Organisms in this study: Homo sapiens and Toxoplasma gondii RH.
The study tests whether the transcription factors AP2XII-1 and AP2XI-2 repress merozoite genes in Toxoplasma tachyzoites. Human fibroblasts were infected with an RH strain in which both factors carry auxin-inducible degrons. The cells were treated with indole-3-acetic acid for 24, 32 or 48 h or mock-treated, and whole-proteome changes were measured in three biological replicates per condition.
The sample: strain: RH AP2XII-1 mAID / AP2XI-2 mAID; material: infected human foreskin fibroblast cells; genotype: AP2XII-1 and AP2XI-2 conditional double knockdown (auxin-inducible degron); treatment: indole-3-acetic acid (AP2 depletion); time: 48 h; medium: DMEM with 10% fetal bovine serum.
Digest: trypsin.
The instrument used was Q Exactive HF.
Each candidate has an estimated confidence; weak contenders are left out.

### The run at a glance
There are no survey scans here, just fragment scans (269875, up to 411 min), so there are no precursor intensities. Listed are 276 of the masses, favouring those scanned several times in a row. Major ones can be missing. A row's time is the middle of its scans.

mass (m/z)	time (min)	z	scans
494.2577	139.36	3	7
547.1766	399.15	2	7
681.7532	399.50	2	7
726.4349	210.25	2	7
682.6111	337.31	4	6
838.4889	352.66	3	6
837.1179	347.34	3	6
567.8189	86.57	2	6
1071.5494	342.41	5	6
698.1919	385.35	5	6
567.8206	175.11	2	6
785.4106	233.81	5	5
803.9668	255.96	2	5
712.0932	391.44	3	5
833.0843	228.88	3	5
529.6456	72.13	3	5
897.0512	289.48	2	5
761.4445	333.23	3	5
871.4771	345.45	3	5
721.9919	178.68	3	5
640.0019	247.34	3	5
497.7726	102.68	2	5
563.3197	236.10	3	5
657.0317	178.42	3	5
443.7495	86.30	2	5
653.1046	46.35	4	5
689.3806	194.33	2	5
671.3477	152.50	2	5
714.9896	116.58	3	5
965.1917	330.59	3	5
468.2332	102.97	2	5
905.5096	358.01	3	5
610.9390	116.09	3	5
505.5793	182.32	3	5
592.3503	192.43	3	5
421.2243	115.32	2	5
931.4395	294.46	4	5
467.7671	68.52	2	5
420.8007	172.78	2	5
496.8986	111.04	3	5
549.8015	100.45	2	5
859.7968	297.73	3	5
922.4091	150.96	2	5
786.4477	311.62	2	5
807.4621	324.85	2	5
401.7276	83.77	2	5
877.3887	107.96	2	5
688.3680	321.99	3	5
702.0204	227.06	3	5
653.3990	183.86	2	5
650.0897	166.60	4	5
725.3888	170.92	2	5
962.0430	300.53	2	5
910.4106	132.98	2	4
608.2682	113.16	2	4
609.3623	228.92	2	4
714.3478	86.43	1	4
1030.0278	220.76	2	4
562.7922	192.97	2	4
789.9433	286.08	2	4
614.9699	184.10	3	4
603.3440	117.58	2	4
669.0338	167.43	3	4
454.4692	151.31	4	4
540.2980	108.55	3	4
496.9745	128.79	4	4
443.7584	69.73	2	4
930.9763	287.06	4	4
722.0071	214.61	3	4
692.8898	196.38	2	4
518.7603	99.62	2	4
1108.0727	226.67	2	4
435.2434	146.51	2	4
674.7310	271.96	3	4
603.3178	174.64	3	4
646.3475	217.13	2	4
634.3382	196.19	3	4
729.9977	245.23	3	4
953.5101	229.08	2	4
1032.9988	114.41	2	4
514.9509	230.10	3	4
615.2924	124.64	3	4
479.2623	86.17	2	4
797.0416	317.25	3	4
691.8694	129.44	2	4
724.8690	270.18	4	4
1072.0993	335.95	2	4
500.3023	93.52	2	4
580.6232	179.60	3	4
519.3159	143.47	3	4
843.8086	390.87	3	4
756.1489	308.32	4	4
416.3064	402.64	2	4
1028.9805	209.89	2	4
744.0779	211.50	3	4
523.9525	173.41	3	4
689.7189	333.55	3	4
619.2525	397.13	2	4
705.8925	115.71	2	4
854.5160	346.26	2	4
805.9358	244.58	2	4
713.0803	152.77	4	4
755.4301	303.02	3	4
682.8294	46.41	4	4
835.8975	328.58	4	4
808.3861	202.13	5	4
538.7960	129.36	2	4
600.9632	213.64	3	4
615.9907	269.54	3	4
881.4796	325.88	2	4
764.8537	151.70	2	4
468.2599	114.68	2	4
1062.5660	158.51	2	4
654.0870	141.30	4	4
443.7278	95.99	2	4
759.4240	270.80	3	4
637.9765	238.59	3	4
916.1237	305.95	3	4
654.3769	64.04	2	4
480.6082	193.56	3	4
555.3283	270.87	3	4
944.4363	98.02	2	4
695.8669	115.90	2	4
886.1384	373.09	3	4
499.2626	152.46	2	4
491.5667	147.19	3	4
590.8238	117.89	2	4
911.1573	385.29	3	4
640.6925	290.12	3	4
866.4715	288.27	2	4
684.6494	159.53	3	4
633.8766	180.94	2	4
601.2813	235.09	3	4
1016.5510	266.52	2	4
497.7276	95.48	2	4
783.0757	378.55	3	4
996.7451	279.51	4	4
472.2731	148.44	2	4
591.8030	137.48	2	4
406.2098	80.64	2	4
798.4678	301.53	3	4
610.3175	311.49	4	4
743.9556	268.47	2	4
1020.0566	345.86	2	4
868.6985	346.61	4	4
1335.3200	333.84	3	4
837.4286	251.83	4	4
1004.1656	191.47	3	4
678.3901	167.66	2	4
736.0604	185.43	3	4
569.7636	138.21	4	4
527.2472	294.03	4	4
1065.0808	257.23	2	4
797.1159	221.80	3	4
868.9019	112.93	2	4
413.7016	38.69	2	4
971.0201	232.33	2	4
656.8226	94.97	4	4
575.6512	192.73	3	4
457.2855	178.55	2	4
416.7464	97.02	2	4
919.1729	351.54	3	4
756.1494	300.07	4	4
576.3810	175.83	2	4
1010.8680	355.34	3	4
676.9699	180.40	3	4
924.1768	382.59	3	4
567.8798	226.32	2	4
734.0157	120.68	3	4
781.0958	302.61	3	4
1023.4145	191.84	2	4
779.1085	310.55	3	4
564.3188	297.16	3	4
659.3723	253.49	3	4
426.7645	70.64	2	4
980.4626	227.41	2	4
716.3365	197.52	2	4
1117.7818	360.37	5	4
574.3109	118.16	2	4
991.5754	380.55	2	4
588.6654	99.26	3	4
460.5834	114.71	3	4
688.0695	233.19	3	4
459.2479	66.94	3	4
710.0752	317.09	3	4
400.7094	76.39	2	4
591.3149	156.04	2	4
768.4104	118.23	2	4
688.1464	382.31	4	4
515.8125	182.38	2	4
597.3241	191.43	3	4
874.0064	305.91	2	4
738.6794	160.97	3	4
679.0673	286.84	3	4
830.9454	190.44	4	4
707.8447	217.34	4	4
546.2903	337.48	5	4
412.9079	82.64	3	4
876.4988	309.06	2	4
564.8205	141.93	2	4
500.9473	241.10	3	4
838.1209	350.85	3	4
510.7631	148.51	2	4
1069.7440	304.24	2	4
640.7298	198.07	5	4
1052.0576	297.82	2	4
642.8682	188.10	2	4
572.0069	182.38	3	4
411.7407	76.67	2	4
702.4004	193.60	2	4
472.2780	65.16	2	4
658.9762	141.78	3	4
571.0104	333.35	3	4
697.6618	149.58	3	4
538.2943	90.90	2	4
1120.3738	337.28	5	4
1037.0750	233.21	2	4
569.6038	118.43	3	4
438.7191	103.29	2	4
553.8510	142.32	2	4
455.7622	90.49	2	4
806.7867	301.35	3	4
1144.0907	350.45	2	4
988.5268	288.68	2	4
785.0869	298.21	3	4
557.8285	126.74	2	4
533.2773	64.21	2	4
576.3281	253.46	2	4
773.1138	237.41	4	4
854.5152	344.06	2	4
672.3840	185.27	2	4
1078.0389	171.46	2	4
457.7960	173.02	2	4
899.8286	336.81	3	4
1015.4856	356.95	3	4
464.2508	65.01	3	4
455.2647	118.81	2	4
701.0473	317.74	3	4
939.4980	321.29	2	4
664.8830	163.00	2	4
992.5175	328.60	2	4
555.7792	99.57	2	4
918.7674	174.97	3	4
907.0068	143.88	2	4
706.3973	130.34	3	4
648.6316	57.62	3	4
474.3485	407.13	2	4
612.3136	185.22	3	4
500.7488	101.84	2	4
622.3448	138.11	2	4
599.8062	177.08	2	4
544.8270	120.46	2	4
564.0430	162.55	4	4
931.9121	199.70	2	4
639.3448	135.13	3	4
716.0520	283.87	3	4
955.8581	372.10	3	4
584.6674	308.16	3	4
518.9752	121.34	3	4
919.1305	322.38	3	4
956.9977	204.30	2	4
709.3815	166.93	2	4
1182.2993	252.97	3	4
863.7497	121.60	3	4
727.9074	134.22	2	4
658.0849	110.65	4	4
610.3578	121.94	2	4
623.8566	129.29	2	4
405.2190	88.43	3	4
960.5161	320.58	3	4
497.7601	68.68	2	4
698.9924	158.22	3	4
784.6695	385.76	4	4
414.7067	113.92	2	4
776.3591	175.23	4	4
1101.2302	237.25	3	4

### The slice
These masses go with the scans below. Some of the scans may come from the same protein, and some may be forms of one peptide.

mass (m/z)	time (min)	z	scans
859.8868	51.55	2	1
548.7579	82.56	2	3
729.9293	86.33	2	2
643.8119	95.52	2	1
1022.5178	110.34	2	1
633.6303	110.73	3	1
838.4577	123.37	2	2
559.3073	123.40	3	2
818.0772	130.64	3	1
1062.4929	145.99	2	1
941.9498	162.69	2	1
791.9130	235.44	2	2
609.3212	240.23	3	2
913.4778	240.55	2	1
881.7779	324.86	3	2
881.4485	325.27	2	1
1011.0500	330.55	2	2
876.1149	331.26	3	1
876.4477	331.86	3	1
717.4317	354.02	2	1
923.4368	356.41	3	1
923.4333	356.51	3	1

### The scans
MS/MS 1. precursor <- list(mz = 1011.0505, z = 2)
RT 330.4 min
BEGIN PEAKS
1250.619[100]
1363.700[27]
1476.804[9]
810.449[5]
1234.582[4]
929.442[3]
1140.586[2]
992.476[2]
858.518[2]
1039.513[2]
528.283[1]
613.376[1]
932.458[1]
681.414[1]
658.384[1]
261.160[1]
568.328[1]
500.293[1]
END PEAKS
Shortlist: {"LFVANLLPNNDELFVFR": 0.99}
Source protein: Non-specific serine/threonine protein kinase (TGRH88_082760, A0A7J6K7J5, Toxoplasma gondii)
Assigned peaks: 261.16 -> b2; 528.28 -> b5-NH3; 568.33 -> y4; 658.38 -> b6; 681.41 -> y5; 810.45 -> y6; 1039.51 -> y8; 1250.62 -> y10; 1363.70 -> y11; 1476.80 -> y12

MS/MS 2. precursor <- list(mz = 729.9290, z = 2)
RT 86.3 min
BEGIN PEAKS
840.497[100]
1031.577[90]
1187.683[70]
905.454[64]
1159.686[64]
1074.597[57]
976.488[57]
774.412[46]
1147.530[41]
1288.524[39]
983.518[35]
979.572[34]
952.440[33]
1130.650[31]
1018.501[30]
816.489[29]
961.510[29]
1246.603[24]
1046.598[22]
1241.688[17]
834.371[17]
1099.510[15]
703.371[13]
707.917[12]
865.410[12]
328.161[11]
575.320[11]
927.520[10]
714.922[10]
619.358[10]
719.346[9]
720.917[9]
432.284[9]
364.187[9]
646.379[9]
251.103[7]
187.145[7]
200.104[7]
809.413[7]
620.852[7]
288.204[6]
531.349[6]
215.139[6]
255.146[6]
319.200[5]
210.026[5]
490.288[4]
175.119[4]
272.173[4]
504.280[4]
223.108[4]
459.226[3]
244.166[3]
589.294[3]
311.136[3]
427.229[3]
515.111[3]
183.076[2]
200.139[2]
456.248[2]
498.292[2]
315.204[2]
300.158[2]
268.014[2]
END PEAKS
Shortlist: {"SYLVRPSTGIIPR": 0.99}
Source protein: MSP (Major sperm protein) domain-containing protein (BN1205_009585, A0A125YLH0, Toxoplasma gondii)
Assigned peaks: 175.12 -> y1; 223.11 -> a2; 251.10 -> b2; 255.15 -> y2-NH3; 272.17 -> y2; 364.19 -> b3; 456.25 -> int PSTGI; 490.29 -> y9-NH3 2+; 619.36 -> b5; 720.92 -> precursor-H2O 2+; 840.50 -> y8; 961.51 -> b9; 979.57 -> y9-NH3; 1046.60 -> a10; 1074.60 -> b10; 1159.69 -> a11; 1187.68 -> b11
Further peaks fit a co-eluting peptide: AQQVSQGLDVLTAK, 2+, precursor 729.40. Ions: 200.10 -> b2; 319.20 -> y3; 328.16 -> b3; 427.23 -> b4; 432.28 -> y4; 531.35 -> y5; 646.38 -> y6; 816.49 -> y8; 1031.58 -> y10; 1130.65 -> y11

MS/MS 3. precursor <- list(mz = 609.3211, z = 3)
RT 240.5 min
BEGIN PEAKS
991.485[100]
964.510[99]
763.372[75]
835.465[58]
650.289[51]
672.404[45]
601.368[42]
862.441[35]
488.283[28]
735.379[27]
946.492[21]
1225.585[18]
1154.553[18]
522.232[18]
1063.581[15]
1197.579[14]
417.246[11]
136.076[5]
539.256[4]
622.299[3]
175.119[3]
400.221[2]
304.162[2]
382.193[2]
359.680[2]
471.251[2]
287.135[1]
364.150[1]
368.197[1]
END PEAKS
Shortlist: {"SRYDQLVEYALALER": 0.99}
Source protein: MSP (Major sperm protein) domain-containing protein (BN1205_009585, A0A125YLH0, Toxoplasma gondii)
Assigned peaks: 136.08 -> imm. Y; 175.12 -> y1; 287.14 -> y2-NH3; 304.16 -> y2; 364.15 -> int EYA; 382.19 -> b6 2+; 400.22 -> y3-NH3; 417.25 -> y3; 471.25 -> y4-NH3; 488.28 -> y4; 522.23 -> b4; 601.37 -> y5; 622.30 -> a5; 650.29 -> b5; 672.40 -> y6; 735.38 -> a6; 763.37 -> b6; 835.47 -> y7; 862.44 -> b7; 946.49 -> y8-H2O; 964.51 -> y8; 991.49 -> b8; 1063.58 -> y9; 1154.55 -> b9; 1225.59 -> b10

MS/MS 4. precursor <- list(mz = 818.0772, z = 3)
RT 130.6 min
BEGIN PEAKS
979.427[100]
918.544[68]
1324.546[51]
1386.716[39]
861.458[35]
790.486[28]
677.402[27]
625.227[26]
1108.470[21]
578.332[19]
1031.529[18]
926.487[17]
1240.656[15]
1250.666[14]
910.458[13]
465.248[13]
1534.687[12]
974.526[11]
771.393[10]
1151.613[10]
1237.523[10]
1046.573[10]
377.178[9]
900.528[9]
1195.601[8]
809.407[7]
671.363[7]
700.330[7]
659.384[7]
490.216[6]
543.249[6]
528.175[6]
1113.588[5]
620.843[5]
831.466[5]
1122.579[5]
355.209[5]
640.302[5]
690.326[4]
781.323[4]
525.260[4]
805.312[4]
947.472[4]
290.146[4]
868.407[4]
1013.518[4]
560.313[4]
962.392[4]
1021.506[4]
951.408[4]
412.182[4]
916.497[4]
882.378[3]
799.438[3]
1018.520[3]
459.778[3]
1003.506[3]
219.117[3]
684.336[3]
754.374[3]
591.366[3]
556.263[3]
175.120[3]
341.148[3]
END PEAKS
Shortlist: {"EVVHIVLQPLSEEPTRPC(+47.98)SDR": 0.90}
Source protein: MSP (Major sperm protein) domain-containing protein (BN1205_009585, A0A125YLH0, Toxoplasma gondii)
Assigned peaks: 175.12 -> y1; 290.15 -> y2; 355.21 -> int PTR; 377.18 -> y3; 459.78 -> b8 2+; 465.25 -> b4; 490.22 -> y8 2+; 528.18 -> y4; 556.26 -> int PLSEE; 560.31 -> b5-H2O; 578.33 -> b5; 625.23 -> y5; 659.38 -> b6-H2O; 677.40 -> b6; 781.32 -> y6; 790.49 -> b7; 882.38 -> y7; 900.53 -> b8-H2O; 918.54 -> b8; 962.39 -> y8-NH3; 979.43 -> y8; 1108.47 -> y9; 1237.52 -> y10; 1324.55 -> y11; 1534.69 -> y13

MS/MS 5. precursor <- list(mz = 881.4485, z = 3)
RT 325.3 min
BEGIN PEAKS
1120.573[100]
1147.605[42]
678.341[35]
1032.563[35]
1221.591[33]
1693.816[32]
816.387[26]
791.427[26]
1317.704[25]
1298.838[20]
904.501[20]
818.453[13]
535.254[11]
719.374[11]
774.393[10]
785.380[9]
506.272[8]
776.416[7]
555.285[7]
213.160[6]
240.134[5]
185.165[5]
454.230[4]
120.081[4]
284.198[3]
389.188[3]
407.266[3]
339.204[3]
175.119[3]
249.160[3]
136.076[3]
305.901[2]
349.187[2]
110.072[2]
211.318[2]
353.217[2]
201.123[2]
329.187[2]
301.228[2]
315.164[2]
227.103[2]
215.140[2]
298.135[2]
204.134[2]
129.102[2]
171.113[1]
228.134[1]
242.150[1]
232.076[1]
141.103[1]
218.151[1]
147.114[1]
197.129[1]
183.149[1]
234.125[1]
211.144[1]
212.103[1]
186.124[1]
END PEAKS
Shortlist: {"VLAC(+57.02)PAVHTPEM(+15.99)TVSELLSELSSR": 0.90}
Source protein: Pleiotropic regulator 1, putative (BN1205_071320, A0A0F7V6S9, Toxoplasma gondii)
Assigned peaks: 110.07 -> imm. H; 171.11 -> int AV; 175.12 -> y1; 185.17 -> a2; 201.12 -> int TV; 213.16 -> b2; 227.10 -> int PE; 232.08 -> int AC(+57.02); 284.20 -> b3; 349.19 -> y3; 506.27 -> int PAVHT; 678.34 -> y6; 774.39 -> y7-NH3; 791.43 -> y7; 904.50 -> y8; 1120.57 -> y10; 1693.82 -> y15
Further peaks fit a co-eluting peptide: LYPAAVDTIVAIMAEGK, 2+, precursor 881.48. Ions: 147.11 -> y1; 204.13 -> y2; 535.25 -> y5; 719.37 -> y7; 1147.61 -> y11; 1317.70 -> y13

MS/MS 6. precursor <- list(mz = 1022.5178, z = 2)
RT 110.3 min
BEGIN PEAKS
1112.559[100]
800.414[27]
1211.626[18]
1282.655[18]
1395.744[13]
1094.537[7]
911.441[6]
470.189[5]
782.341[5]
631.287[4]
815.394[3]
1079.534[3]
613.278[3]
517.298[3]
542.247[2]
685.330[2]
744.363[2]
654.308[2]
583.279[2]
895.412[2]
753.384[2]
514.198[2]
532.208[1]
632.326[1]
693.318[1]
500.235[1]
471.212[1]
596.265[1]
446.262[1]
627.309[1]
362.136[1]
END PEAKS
Shortlist: {"MTESTVLAVPSQPADADLAK": 0.90}
Source protein: Pleiotropic regulator 1, putative (BN1205_071320, A0A0F7V6S9, Toxoplasma gondii)
Assigned peaks: 362.14 -> b3; 446.26 -> y4; 470.19 -> int PADAD; 517.30 -> y5; 532.21 -> b5-H2O; 596.27 -> int PSQPAD; 632.33 -> y6; 744.36 -> b7-H2O; 800.41 -> y8; 815.39 -> b8-H2O; 911.44 -> y9-NH3; 1112.56 -> y11; 1211.63 -> y12; 1282.66 -> y13; 1395.74 -> y14

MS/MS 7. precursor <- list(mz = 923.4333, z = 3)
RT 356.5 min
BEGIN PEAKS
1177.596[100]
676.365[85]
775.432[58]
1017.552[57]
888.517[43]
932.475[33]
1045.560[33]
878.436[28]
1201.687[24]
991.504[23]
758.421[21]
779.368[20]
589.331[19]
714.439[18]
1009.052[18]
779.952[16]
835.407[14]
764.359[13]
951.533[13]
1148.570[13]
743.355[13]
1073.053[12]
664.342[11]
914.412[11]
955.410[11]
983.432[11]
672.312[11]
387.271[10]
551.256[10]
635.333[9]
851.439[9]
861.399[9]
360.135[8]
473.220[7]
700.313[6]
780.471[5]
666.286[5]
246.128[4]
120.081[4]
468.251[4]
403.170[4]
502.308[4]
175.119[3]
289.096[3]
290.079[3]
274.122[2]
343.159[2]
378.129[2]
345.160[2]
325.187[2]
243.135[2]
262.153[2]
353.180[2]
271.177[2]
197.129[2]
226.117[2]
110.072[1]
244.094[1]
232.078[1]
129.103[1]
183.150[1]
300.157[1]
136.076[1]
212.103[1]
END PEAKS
Shortlist: {"AC(+57.02)QIQAAQETFDDLC(+57.02)ELVSSDVLR": 0.99}
Source protein: Non-specific serine/threonine protein kinase (TGRH88_082760, A0A7J6K7J5, Toxoplasma gondii)
Assigned peaks: 120.08 -> imm. F; 175.12 -> y1; 232.08 -> b2; 243.14 -> int EL; 246.13 -> int LC(+57.02)-CO; 271.18 -> y2-NH3; 274.12 -> int LC(+57.02); 289.10 -> int C(+57.02)Q; 290.08 -> int C(+57.02)E; 360.14 -> b3; 378.13 -> int FDD; 387.27 -> y3; 473.22 -> b4; 502.31 -> y4; 589.33 -> y5; 672.31 -> b6; 676.37 -> y6; 743.36 -> b7; 775.43 -> y7; 888.52 -> y8; 983.43 -> b9-NH3; 1017.55 -> y9; 1177.60 -> y10

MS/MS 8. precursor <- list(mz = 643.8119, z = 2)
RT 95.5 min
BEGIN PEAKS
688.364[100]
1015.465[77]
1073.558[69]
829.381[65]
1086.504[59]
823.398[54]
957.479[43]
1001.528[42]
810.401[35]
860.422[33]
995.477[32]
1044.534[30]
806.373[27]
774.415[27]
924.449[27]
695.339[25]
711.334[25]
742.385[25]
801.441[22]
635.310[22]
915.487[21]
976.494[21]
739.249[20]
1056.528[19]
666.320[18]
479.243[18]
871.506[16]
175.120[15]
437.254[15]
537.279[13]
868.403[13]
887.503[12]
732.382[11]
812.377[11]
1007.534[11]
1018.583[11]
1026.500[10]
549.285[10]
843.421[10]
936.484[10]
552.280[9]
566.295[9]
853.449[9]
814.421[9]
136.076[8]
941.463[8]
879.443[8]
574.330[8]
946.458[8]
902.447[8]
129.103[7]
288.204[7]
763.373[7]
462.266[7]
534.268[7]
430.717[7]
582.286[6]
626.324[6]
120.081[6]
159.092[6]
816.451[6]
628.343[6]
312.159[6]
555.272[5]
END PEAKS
Shortlist: {"VTAWYNDVYR": 0.99}
Source protein: Non-specific serine/threonine protein kinase (TGRH88_082760, A0A7J6K7J5, Toxoplasma gondii)
Assigned peaks: 136.08 -> imm. Y; 159.09 -> imm. W; 175.12 -> y1; 437.25 -> y3; 534.27 -> y4-H2O; 552.28 -> y4; 666.32 -> y5; 829.38 -> y6; 1015.47 -> y7; 1086.50 -> y8
Further peaks fit a co-eluting peptide: TLTHEEVNALQEEVYR, 3+, precursor 644.32. Ions: 566.30 -> y4; 582.29 -> b5; 695.34 -> y5; 711.33 -> b6; 810.40 -> b7; 823.40 -> y6; 924.45 -> b8; 936.48 -> y7; 995.48 -> b9

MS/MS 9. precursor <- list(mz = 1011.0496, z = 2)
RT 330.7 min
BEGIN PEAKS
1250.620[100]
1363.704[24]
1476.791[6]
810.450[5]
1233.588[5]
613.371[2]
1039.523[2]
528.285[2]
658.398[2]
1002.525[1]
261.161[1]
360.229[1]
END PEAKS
Same precursor as scan 1 and at about the same time. The peaks in common include scan 1's b2, b6, y6, y8, y10, y11 and y12.
Shortlist: {"LFVANLLPNNDELFVFR": 0.90}
Source protein: Non-specific serine/threonine protein kinase (TGRH88_082760, A0A7J6K7J5, Toxoplasma gondii)
Assigned peaks: 261.16 -> b2; 360.23 -> b3; 528.29 -> b5-NH3; 658.40 -> b6; 810.45 -> y6; 1039.52 -> y8; 1233.59 -> y10-NH3; 1250.62 -> y10; 1363.70 -> y11; 1476.79 -> y12

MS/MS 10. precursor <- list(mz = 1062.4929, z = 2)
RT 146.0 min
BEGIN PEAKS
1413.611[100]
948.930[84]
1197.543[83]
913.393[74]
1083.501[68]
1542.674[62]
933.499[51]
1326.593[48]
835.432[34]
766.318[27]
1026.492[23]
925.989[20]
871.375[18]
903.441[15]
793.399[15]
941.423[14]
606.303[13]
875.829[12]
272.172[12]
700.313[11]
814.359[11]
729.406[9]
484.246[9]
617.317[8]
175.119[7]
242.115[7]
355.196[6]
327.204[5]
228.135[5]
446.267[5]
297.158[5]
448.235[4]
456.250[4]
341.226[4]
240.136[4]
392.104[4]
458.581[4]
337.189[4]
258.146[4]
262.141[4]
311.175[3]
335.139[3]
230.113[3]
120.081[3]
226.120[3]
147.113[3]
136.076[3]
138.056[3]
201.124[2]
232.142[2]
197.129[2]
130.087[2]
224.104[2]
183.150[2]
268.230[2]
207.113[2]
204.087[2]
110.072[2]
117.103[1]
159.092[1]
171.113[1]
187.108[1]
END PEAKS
Shortlist: {"VQPGSLESENGIFC(+57.02)C(+57.02)ALDK": 0.99}
Source protein: Pleiotropic regulator 1, putative (BN1205_071320, A0A0F7V6S9, Toxoplasma gondii)
Assigned peaks: 120.08 -> imm. F; 130.09 -> y1-NH3; 147.11 -> y1; 171.11 -> int GI; 201.12 -> int SL; 224.10 -> int PGS-H2O; 226.12 -> int QP; 228.14 -> b2; 240.14 -> int GSL-H2O; 242.12 -> int PGS; 258.15 -> int GSL; 262.14 -> y2; 446.27 -> y4; 484.25 -> int PGSLE; 606.30 -> y5; 766.32 -> y6; 913.39 -> y7; 948.93 -> y17 2+; 1026.49 -> y8; 1083.50 -> y9; 1197.54 -> y10; 1326.59 -> y11; 1413.61 -> y12; 1542.67 -> y13

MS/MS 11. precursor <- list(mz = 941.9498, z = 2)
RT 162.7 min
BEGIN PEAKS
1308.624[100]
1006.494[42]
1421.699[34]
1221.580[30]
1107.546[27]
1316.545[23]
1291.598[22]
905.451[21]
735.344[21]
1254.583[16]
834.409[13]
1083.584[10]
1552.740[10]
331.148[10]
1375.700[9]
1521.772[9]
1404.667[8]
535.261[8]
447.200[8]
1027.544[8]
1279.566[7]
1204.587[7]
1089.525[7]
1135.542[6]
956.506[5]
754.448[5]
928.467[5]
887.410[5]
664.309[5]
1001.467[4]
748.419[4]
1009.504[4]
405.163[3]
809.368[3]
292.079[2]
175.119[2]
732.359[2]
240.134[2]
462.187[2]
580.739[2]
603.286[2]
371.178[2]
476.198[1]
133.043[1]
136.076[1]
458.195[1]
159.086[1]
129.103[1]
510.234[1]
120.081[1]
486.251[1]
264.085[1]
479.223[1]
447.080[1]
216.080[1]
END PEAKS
Shortlist: {"AVC(+57.02)MLSNTTAVAEAW(+31.99)AR": 0.85}
Source protein: Tubulin alpha-1C chain (TUBA1C, Q9BQE3, Homo sapiens)
Assigned peaks: 133.04 -> imm. C(cam); 175.12 -> y1; 264.09 -> int C(+57.02)M-CO; 292.08 -> int C(+57.02)M; 331.15 -> b3; 405.16 -> int C(+57.02)ML; 447.20 -> y3-NH3; 462.19 -> b4; 535.26 -> y4; 664.31 -> y5; 735.34 -> y6; 834.41 -> y7; 905.45 -> y8; 1006.49 -> y9; 1089.53 -> y10-H2O; 1107.55 -> y10; 1221.58 -> y11; 1291.60 -> y12-NH3; 1308.62 -> y12; 1404.67 -> y13-NH3; 1421.70 -> y13; 1552.74 -> y14

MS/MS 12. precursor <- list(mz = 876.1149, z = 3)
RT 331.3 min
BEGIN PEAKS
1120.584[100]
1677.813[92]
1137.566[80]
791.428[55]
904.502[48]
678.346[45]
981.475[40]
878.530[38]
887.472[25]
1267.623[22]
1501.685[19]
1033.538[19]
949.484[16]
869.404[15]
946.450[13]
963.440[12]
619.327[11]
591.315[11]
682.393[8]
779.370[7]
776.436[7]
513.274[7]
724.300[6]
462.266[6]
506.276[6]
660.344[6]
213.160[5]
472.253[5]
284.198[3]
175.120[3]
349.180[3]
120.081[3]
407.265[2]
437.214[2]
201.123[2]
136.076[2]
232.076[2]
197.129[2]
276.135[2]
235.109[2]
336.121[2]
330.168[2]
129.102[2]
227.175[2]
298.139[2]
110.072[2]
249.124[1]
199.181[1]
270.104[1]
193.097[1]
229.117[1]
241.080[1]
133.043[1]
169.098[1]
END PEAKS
Against scan 5, this peptide measures about 16.00 Da lighter. The peaks in common include scan 5's b2, b3, y1, y3, y6, y7, y8 and y10. Shifted by that mass: that scan's y15 to 1677.81.
Shortlist: {"VLAC(+57.02)PAVHTPEMTVSELLSELSSR": 0.99}
Source protein: Pleiotropic regulator 1, putative (BN1205_071320, A0A0F7V6S9, Toxoplasma gondii)
Assigned peaks: 110.07 -> imm. H; 133.04 -> imm. C(cam); 169.10 -> int PA; 175.12 -> y1; 199.18 -> int LL-CO; 201.12 -> int TV; 213.16 -> b2; 227.18 -> int LL; 232.08 -> int AC(+57.02); 284.20 -> b3; 330.17 -> int SEL; 349.18 -> y3; 462.27 -> y4; 506.28 -> int PAVHT; 591.32 -> y5; 660.34 -> y6-H2O; 678.35 -> y6; 791.43 -> y7; 887.47 -> y8-NH3; 904.50 -> y8; 949.48 -> b9; 1033.54 -> y9; 1120.58 -> y10; 1677.81 -> y15

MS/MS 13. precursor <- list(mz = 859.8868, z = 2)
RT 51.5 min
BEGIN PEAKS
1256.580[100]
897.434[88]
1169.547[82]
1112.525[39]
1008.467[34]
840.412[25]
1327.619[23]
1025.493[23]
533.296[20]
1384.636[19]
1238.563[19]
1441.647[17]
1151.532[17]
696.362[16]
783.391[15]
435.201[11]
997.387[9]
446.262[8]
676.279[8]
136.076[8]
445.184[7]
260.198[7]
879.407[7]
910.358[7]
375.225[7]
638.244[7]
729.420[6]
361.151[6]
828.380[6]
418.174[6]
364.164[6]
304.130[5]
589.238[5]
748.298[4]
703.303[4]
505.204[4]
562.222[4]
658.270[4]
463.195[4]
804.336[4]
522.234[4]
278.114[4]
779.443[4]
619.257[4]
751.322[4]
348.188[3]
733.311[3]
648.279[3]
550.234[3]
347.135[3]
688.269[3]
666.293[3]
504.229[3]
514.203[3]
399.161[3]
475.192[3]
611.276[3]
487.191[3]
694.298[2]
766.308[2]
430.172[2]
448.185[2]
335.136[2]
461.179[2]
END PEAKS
Shortlist: {"GGYGGASGSQGGSYSADLK": 0.99}
Source protein: MSP (Major sperm protein) domain-containing protein (BN1205_009585, A0A125YLH0, Toxoplasma gondii)
Assigned peaks: 136.08 -> imm. Y; 260.20 -> y2; 278.11 -> b3; 335.14 -> b4; 375.23 -> y3; 435.20 -> a6; 445.18 -> b6-H2O; 446.26 -> y4; 463.20 -> b6; 533.30 -> y5; 589.24 -> b8-H2O; 696.36 -> y6; 783.39 -> y7; 804.34 -> b10-H2O; 840.41 -> y8; 897.43 -> y9; 1008.47 -> y10-NH3; 1025.49 -> y10; 1112.53 -> y11; 1151.53 -> y12-H2O; 1169.55 -> y12; 1238.56 -> y13-H2O; 1256.58 -> y13; 1327.62 -> y14; 1384.64 -> y15

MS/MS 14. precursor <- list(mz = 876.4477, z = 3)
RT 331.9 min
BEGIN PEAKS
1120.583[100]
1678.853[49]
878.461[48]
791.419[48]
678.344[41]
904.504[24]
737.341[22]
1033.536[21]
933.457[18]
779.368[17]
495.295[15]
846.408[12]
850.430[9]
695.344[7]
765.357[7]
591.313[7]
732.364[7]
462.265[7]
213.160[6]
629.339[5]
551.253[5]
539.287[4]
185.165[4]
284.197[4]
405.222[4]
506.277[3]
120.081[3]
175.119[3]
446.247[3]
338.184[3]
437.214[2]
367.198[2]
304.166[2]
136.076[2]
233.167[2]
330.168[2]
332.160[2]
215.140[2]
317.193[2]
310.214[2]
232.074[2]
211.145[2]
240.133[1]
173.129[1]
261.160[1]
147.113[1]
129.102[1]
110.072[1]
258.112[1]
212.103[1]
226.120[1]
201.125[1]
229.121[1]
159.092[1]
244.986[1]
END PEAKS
Shortlist: {"VLAC(+57.02)PAVHTPEMTVSELLSELSSR at M+1": 0.90}
Source protein: Pleiotropic regulator 1, putative (BN1205_071320, A0A0F7V6S9, Toxoplasma gondii)
Assigned peaks: 110.07 -> imm. H; 173.13 -> int TV-CO; 175.12 -> y1; 185.17 -> a2; 201.13 -> int TV; 213.16 -> b2; 232.07 -> int AC(+57.02); 284.20 -> b3; 330.17 -> int SEL; 332.16 -> y3-NH3; 338.18 -> int VHT; 405.22 -> int PAVH; 462.27 -> y4; 591.31 -> y5; 678.34 -> y6; 695.34 -> b13-H2O 2+; 791.42 -> y7; 904.50 -> y8; 1033.54 -> y9; 1120.58 -> y10

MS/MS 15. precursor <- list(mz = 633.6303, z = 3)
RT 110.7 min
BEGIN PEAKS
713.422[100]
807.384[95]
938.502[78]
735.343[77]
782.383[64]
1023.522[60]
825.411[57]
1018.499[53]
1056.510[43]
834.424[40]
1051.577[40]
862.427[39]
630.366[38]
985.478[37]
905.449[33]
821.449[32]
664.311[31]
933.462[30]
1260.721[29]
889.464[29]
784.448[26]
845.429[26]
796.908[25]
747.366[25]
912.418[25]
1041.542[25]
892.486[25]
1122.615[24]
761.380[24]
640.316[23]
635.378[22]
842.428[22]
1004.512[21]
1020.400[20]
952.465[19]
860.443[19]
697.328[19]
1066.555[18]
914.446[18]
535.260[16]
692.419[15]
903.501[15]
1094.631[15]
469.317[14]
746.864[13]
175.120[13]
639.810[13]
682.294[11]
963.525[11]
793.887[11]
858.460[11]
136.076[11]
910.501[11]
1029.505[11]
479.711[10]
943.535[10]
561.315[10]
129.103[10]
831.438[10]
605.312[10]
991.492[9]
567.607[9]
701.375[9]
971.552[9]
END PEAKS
Shortlist: {"AVC(+57.02)M(+15.99)LSNTTAVAEAW(+31.99)AR": 0.40}
Source protein: Tubulin alpha-1C chain (TUBA1C, Q9BQE3, Homo sapiens), if the peptide is right
Assigned peaks: 175.12 -> y1; 535.26 -> y4; 664.31 -> y5; 735.34 -> y6; 834.42 -> y7; 905.45 -> y8

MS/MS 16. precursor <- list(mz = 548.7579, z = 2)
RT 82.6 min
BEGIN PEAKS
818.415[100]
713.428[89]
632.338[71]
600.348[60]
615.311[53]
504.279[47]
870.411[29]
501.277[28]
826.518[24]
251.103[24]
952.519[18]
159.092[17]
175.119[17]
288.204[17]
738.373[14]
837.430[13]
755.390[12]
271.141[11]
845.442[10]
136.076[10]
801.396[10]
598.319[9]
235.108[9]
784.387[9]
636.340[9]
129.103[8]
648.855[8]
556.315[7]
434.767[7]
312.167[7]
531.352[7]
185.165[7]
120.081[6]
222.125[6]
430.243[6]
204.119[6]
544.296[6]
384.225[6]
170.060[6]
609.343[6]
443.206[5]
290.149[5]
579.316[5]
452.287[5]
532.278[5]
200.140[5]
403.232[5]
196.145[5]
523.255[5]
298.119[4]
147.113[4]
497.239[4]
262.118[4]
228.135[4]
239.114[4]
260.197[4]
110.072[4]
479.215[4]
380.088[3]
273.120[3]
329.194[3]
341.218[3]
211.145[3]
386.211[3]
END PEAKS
Shortlist: {"DYWQTLDR": 0.99}
Source protein: MSP (Major sperm protein) domain-containing protein (BN1205_009585, A0A125YLH0, Toxoplasma gondii)
Assigned peaks: 136.08 -> imm. Y; 159.09 -> imm. W; 175.12 -> y1; 251.10 -> a2; 273.12 -> y2-NH3; 290.15 -> y2; 403.23 -> y3; 504.28 -> y4; 615.31 -> y5-NH3; 632.34 -> y5; 801.40 -> y6-NH3; 818.42 -> y6

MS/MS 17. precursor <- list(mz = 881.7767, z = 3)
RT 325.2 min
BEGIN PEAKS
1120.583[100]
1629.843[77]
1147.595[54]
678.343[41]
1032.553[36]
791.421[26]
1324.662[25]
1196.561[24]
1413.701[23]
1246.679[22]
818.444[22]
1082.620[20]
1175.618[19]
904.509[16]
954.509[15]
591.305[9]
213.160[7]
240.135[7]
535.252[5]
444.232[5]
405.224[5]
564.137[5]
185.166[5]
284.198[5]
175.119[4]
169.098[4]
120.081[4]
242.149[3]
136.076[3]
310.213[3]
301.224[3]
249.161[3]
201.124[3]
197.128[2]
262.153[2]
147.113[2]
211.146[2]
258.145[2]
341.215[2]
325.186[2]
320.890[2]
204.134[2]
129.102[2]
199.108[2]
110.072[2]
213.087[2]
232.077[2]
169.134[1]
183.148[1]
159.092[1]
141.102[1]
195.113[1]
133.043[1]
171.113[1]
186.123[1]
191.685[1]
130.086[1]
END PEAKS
Shortlist: {"VLAC(+57.02)PAVHTPEM(+15.99)TVSELLSELSSR at M+1": 0.90}
Source protein: Pleiotropic regulator 1, putative (BN1205_071320, A0A0F7V6S9, Toxoplasma gondii)
Assigned peaks: 110.07 -> imm. H; 133.04 -> imm. C(cam); 141.10 -> int PA-CO; 169.10 -> int PA; 171.11 -> int AV; 175.12 -> y1; 185.17 -> a2; 199.11 -> int TP; 201.12 -> int TV; 213.16 -> b2; 232.08 -> int AC(+57.02); 262.15 -> y2; 284.20 -> b3; 405.22 -> int PAVH; 444.23 -> b4; 591.31 -> y5; 678.34 -> y6; 791.42 -> y7; 904.51 -> y8; 1120.58 -> y10; 1147.60 -> b21 2+; 1629.84 -> y15-CH4SO

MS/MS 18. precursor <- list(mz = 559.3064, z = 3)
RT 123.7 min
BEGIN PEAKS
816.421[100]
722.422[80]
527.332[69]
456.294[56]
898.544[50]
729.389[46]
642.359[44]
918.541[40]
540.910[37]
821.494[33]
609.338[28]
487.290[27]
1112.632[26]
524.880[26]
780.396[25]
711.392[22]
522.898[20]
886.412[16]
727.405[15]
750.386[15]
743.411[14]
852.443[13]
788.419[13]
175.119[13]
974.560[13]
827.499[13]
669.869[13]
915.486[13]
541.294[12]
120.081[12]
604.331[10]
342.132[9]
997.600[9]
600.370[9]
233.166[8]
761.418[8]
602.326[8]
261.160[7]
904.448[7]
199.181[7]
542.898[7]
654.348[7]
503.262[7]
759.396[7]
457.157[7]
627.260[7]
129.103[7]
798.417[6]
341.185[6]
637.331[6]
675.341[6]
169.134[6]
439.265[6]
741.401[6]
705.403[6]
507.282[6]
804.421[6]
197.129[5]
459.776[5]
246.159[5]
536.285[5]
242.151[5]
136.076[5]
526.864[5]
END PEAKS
Shortlist: {"FLIQSTAVSSDAPLAR": 0.99}
Source protein: MSP (Major sperm protein) domain-containing protein (BN1205_009585, A0A125YLH0, Toxoplasma gondii)
Assigned peaks: 120.08 -> imm. F; 175.12 -> y1; 233.17 -> a2; 246.16 -> y2; 261.16 -> b2; 439.27 -> y4-NH3; 456.29 -> y4; 527.33 -> y5; 642.36 -> y6; 729.39 -> y7; 743.41 -> b7-H2O; 761.42 -> b7; 798.42 -> y8-H2O; 816.42 -> y8; 915.49 -> y9

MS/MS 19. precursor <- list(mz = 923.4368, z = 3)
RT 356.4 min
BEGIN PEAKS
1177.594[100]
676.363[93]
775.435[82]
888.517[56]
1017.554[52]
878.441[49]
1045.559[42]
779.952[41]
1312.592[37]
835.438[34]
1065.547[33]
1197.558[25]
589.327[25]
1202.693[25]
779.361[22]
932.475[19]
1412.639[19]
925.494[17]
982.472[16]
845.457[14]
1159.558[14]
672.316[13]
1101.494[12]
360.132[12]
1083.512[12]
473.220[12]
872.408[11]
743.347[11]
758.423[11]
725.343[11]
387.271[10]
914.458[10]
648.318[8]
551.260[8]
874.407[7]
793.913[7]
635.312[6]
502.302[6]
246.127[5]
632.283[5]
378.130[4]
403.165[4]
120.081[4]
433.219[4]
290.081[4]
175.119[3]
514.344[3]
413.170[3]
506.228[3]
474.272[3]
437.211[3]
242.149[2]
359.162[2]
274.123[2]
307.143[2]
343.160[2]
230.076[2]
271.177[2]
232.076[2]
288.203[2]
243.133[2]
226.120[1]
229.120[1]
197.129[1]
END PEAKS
The same precursor as scan 7 and at about the same time. Recurring here: that scan's y3, y4, y5, y6, y7, y8, y9 and y10.
Shortlist: {"AC(+57.02)QIQAAQETFDDLC(+57.02)ELVSSDVLR": 0.99}
Source protein: Non-specific serine/threonine protein kinase (TGRH88_082760, A0A7J6K7J5, Toxoplasma gondii)
Assigned peaks: 120.08 -> imm. F; 175.12 -> y1; 229.12 -> int DL; 232.08 -> b2; 242.15 -> int QI; 243.13 -> int EL; 246.13 -> int LC(+57.02)-CO; 271.18 -> y2-NH3; 274.12 -> int LC(+57.02); 288.20 -> y2; 290.08 -> int C(+57.02)E; 360.13 -> b3; 378.13 -> int FDD; 387.27 -> y3; 403.17 -> int LC(+57.02)E; 473.22 -> b4; 502.30 -> y4; 506.23 -> int QETF; 589.33 -> y5; 672.32 -> b6; 676.36 -> y6; 725.34 -> b7-H2O; 743.35 -> b7; 775.44 -> y7; 888.52 -> y8; 1017.55 -> y9; 1101.49 -> b10; 1159.56 -> y10-H2O; 1177.59 -> y10

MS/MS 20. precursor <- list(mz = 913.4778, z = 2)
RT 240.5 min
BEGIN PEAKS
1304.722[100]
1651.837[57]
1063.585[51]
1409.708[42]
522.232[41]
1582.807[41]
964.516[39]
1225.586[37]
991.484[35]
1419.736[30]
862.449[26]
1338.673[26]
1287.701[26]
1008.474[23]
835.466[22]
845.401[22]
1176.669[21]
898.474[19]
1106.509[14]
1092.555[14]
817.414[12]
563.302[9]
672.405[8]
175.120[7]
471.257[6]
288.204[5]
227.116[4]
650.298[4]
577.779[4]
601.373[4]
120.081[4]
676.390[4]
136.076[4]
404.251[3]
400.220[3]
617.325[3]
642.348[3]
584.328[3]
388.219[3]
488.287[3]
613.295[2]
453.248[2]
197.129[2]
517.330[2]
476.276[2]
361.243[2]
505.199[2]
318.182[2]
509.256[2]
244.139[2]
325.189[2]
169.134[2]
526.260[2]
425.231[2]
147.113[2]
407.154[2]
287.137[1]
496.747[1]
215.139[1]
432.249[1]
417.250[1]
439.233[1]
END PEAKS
The same neutral mass as scan 3, at another charge and at about the same time. The peaks in common include scan 3's y1, y3, y4, y5, y6, y7, y8 and y9.
Shortlist: {"SRYDQLVEYALALER": 0.99}
Source protein: MSP (Major sperm protein) domain-containing protein (BN1205_009585, A0A125YLH0, Toxoplasma gondii)
Assigned peaks: 136.08 -> imm. Y; 175.12 -> y1; 227.12 -> b2-NH3; 244.14 -> b2; 287.14 -> y2-NH3; 400.22 -> y3-NH3; 407.15 -> int YDQ; 417.25 -> y3; 471.26 -> y4-NH3; 488.29 -> y4; 505.20 -> b4-NH3; 522.23 -> b4; 577.78 -> b9 2+; 601.37 -> y5; 613.30 -> b10 2+; 650.30 -> b5; 672.41 -> y6; 817.41 -> b14-H2O 2+; 835.47 -> y7; 845.40 -> b7-NH3; 862.45 -> b7; 964.52 -> y8; 991.48 -> b8; 1063.59 -> y9; 1176.67 -> y10; 1225.59 -> b10; 1287.70 -> y11-NH3; 1304.72 -> y11; 1338.67 -> b11; 1409.71 -> b12; 1419.74 -> y12; 1582.81 -> y13; 1651.84 -> b14

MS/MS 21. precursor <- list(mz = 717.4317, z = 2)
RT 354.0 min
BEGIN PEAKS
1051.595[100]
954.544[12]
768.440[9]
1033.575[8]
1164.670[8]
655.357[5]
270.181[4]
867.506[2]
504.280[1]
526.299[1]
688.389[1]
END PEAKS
Shortlist: {"LGVLPSVIFSFVR": 0.99}
Source protein: Non-specific serine/threonine protein kinase (TGRH88_082760, A0A7J6K7J5, Toxoplasma gondii)
Assigned peaks: 270.18 -> b3; 526.30 -> y9 2+; 655.36 -> y5; 768.44 -> y6; 867.51 -> y7; 954.54 -> y8; 1033.58 -> y9-H2O; 1051.60 -> y9; 1164.67 -> y10

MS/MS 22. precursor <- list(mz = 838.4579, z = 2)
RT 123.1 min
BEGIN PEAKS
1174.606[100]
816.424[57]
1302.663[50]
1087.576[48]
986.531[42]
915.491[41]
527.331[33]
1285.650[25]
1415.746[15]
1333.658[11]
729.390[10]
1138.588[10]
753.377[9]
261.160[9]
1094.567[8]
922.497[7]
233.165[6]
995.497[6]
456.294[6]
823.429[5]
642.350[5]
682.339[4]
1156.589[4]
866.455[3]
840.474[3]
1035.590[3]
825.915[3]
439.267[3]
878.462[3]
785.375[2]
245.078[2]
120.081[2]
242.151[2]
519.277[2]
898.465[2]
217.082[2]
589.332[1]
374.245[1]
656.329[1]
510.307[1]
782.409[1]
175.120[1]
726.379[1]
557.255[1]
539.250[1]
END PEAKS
Same neutral mass as scan 18, at another charge. Recurring here: scan 18's b2, y1, y4, y5, y7, y8 and y9.
Shortlist: {"FLIQSTAVSSDAPLAR": 0.99}
Source protein: MSP (Major sperm protein) domain-containing protein (BN1205_009585, A0A125YLH0, Toxoplasma gondii)
Assigned peaks: 120.08 -> imm. F; 175.12 -> y1; 233.17 -> a2; 242.15 -> int IQ; 261.16 -> b2; 374.25 -> b3; 439.27 -> y4-NH3; 456.29 -> y4; 510.31 -> y5-NH3; 527.33 -> y5; 589.33 -> b5; 729.39 -> y7; 816.42 -> y8; 898.47 -> y9-NH3; 915.49 -> y9; 986.53 -> y10; 1087.58 -> y11; 1156.59 -> y12-H2O; 1174.61 -> y12; 1285.65 -> y13-NH3; 1302.66 -> y13; 1415.75 -> y14

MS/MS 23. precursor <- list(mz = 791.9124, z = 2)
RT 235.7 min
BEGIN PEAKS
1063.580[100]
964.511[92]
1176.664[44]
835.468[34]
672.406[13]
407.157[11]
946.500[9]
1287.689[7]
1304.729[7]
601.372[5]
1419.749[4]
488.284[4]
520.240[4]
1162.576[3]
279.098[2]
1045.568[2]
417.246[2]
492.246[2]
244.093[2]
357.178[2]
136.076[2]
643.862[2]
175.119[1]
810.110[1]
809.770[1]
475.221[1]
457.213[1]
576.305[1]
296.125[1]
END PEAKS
Against scan 20, this peptide measures about 243.13 Da lighter. Shared peaks include scan 20's y5, y6, y7, y8, y9, y10, y11 and y12. Moved by the same mass: scan 20's b4 to 279.10 (b2 here), b5 to 407.16 (b3 here).
Shortlist: {"YDQLVEYALALER": 0.99}
Source protein: MSP (Major sperm protein) domain-containing protein (BN1205_009585, A0A125YLH0, Toxoplasma gondii)
Assigned peaks: 136.08 -> imm. Y; 175.12 -> y1; 244.09 -> int DQ; 279.10 -> b2; 357.18 -> int DQL; 407.16 -> b3; 417.25 -> y3; 488.28 -> y4; 492.25 -> a4; 520.24 -> b4; 601.37 -> y5; 643.86 -> y11-H2O 2+; 672.41 -> y6; 835.47 -> y7; 946.50 -> y8-H2O; 964.51 -> y8; 1045.57 -> y9-H2O; 1063.58 -> y9; 1176.66 -> y10; 1287.69 -> y11-NH3; 1304.73 -> y11; 1419.75 -> y12

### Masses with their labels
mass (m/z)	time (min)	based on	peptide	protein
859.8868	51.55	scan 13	GGYGGASGSQGGSYSADLK	MSP (Major sperm protein) domain-containing protein (A0A125YLH0)
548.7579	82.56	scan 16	DYWQTLDR	MSP (Major sperm protein) domain-containing protein (A0A125YLH0)
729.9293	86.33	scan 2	SYLVRPSTGIIPR	MSP (Major sperm protein) domain-containing protein (A0A125YLH0)
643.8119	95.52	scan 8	VTAWYNDVYR	Non-specific serine/threonine protein kinase (A0A7J6K7J5)
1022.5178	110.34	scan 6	MTESTVLAVPSQPADADLAK	Pleiotropic regulator 1, putative (A0A0F7V6S9)
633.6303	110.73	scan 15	AVC(+57.02)M(+15.99)LSNTTAVAEAW(+31.99)AR (only a guess)	TUBA1C, if the peptide is right
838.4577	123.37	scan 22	FLIQSTAVSSDAPLAR	MSP (Major sperm protein) domain-containing protein (A0A125YLH0)
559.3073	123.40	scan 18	FLIQSTAVSSDAPLAR	MSP (Major sperm protein) domain-containing protein (A0A125YLH0)
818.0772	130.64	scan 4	EVVHIVLQPLSEEPTRPC(+47.98)SDR	MSP (Major sperm protein) domain-containing protein (A0A125YLH0)
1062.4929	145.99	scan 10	VQPGSLESENGIFC(+57.02)C(+57.02)ALDK	Pleiotropic regulator 1, putative (A0A0F7V6S9)
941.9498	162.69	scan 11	AVC(+57.02)MLSNTTAVAEAW(+31.99)AR	TUBA1C
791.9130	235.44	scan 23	YDQLVEYALALER	MSP (Major sperm protein) domain-containing protein (A0A125YLH0)
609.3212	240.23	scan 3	SRYDQLVEYALALER	MSP (Major sperm protein) domain-containing protein (A0A125YLH0)
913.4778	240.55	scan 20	SRYDQLVEYALALER	MSP (Major sperm protein) domain-containing protein (A0A125YLH0)
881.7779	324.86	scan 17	VLAC(+57.02)PAVHTPEM(+15.99)TVSELLSELSSR at M+1	Pleiotropic regulator 1, putative (A0A0F7V6S9)
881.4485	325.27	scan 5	VLAC(+57.02)PAVHTPEM(+15.99)TVSELLSELSSR	Pleiotropic regulator 1, putative (A0A0F7V6S9)
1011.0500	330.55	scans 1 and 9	LFVANLLPNNDELFVFR	Non-specific serine/threonine protein kinase (A0A7J6K7J5)
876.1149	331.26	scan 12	VLAC(+57.02)PAVHTPEMTVSELLSELSSR	Pleiotropic regulator 1, putative (A0A0F7V6S9)
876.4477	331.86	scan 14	VLAC(+57.02)PAVHTPEMTVSELLSELSSR at M+1	Pleiotropic regulator 1, putative (A0A0F7V6S9)
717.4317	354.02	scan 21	LGVLPSVIFSFVR	Non-specific serine/threonine protein kinase (A0A7J6K7J5)
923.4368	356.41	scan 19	AC(+57.02)QIQAAQETFDDLC(+57.02)ELVSSDVLR	Non-specific serine/threonine protein kinase (A0A7J6K7J5)
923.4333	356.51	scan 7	AC(+57.02)QIQAAQETFDDLC(+57.02)ELVSSDVLR	Non-specific serine/threonine protein kinase (A0A7J6K7J5)

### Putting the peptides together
- Scans 1, 7, 8, 9, 19 and 21: 4 peptides of Non-specific serine/threonine protein kinase (TGRH88_082760, A0A7J6K7J5, Toxoplasma gondii). These scans cover residues 8164-8214 and 8290-8302 of its 8429 residues.
- Scans 2, 3, 4, 13, 16, 18, 20, 22 and 23: 7 peptides of MSP (Major sperm protein) domain-containing protein (BN1205_009585, A0A125YLH0, Toxoplasma gondii). These scans cover residues 49-61, 65-109 and 148-181 of its 239 residues.
- Scans 5, 6, 10, 12, 14 and 17: 3 peptides of Pleiotropic regulator 1, putative (BN1205_071320, A0A0F7V6S9, Toxoplasma gondii). These scans cover residues 128-147, 151-174 and 528-546 of its 587 residues.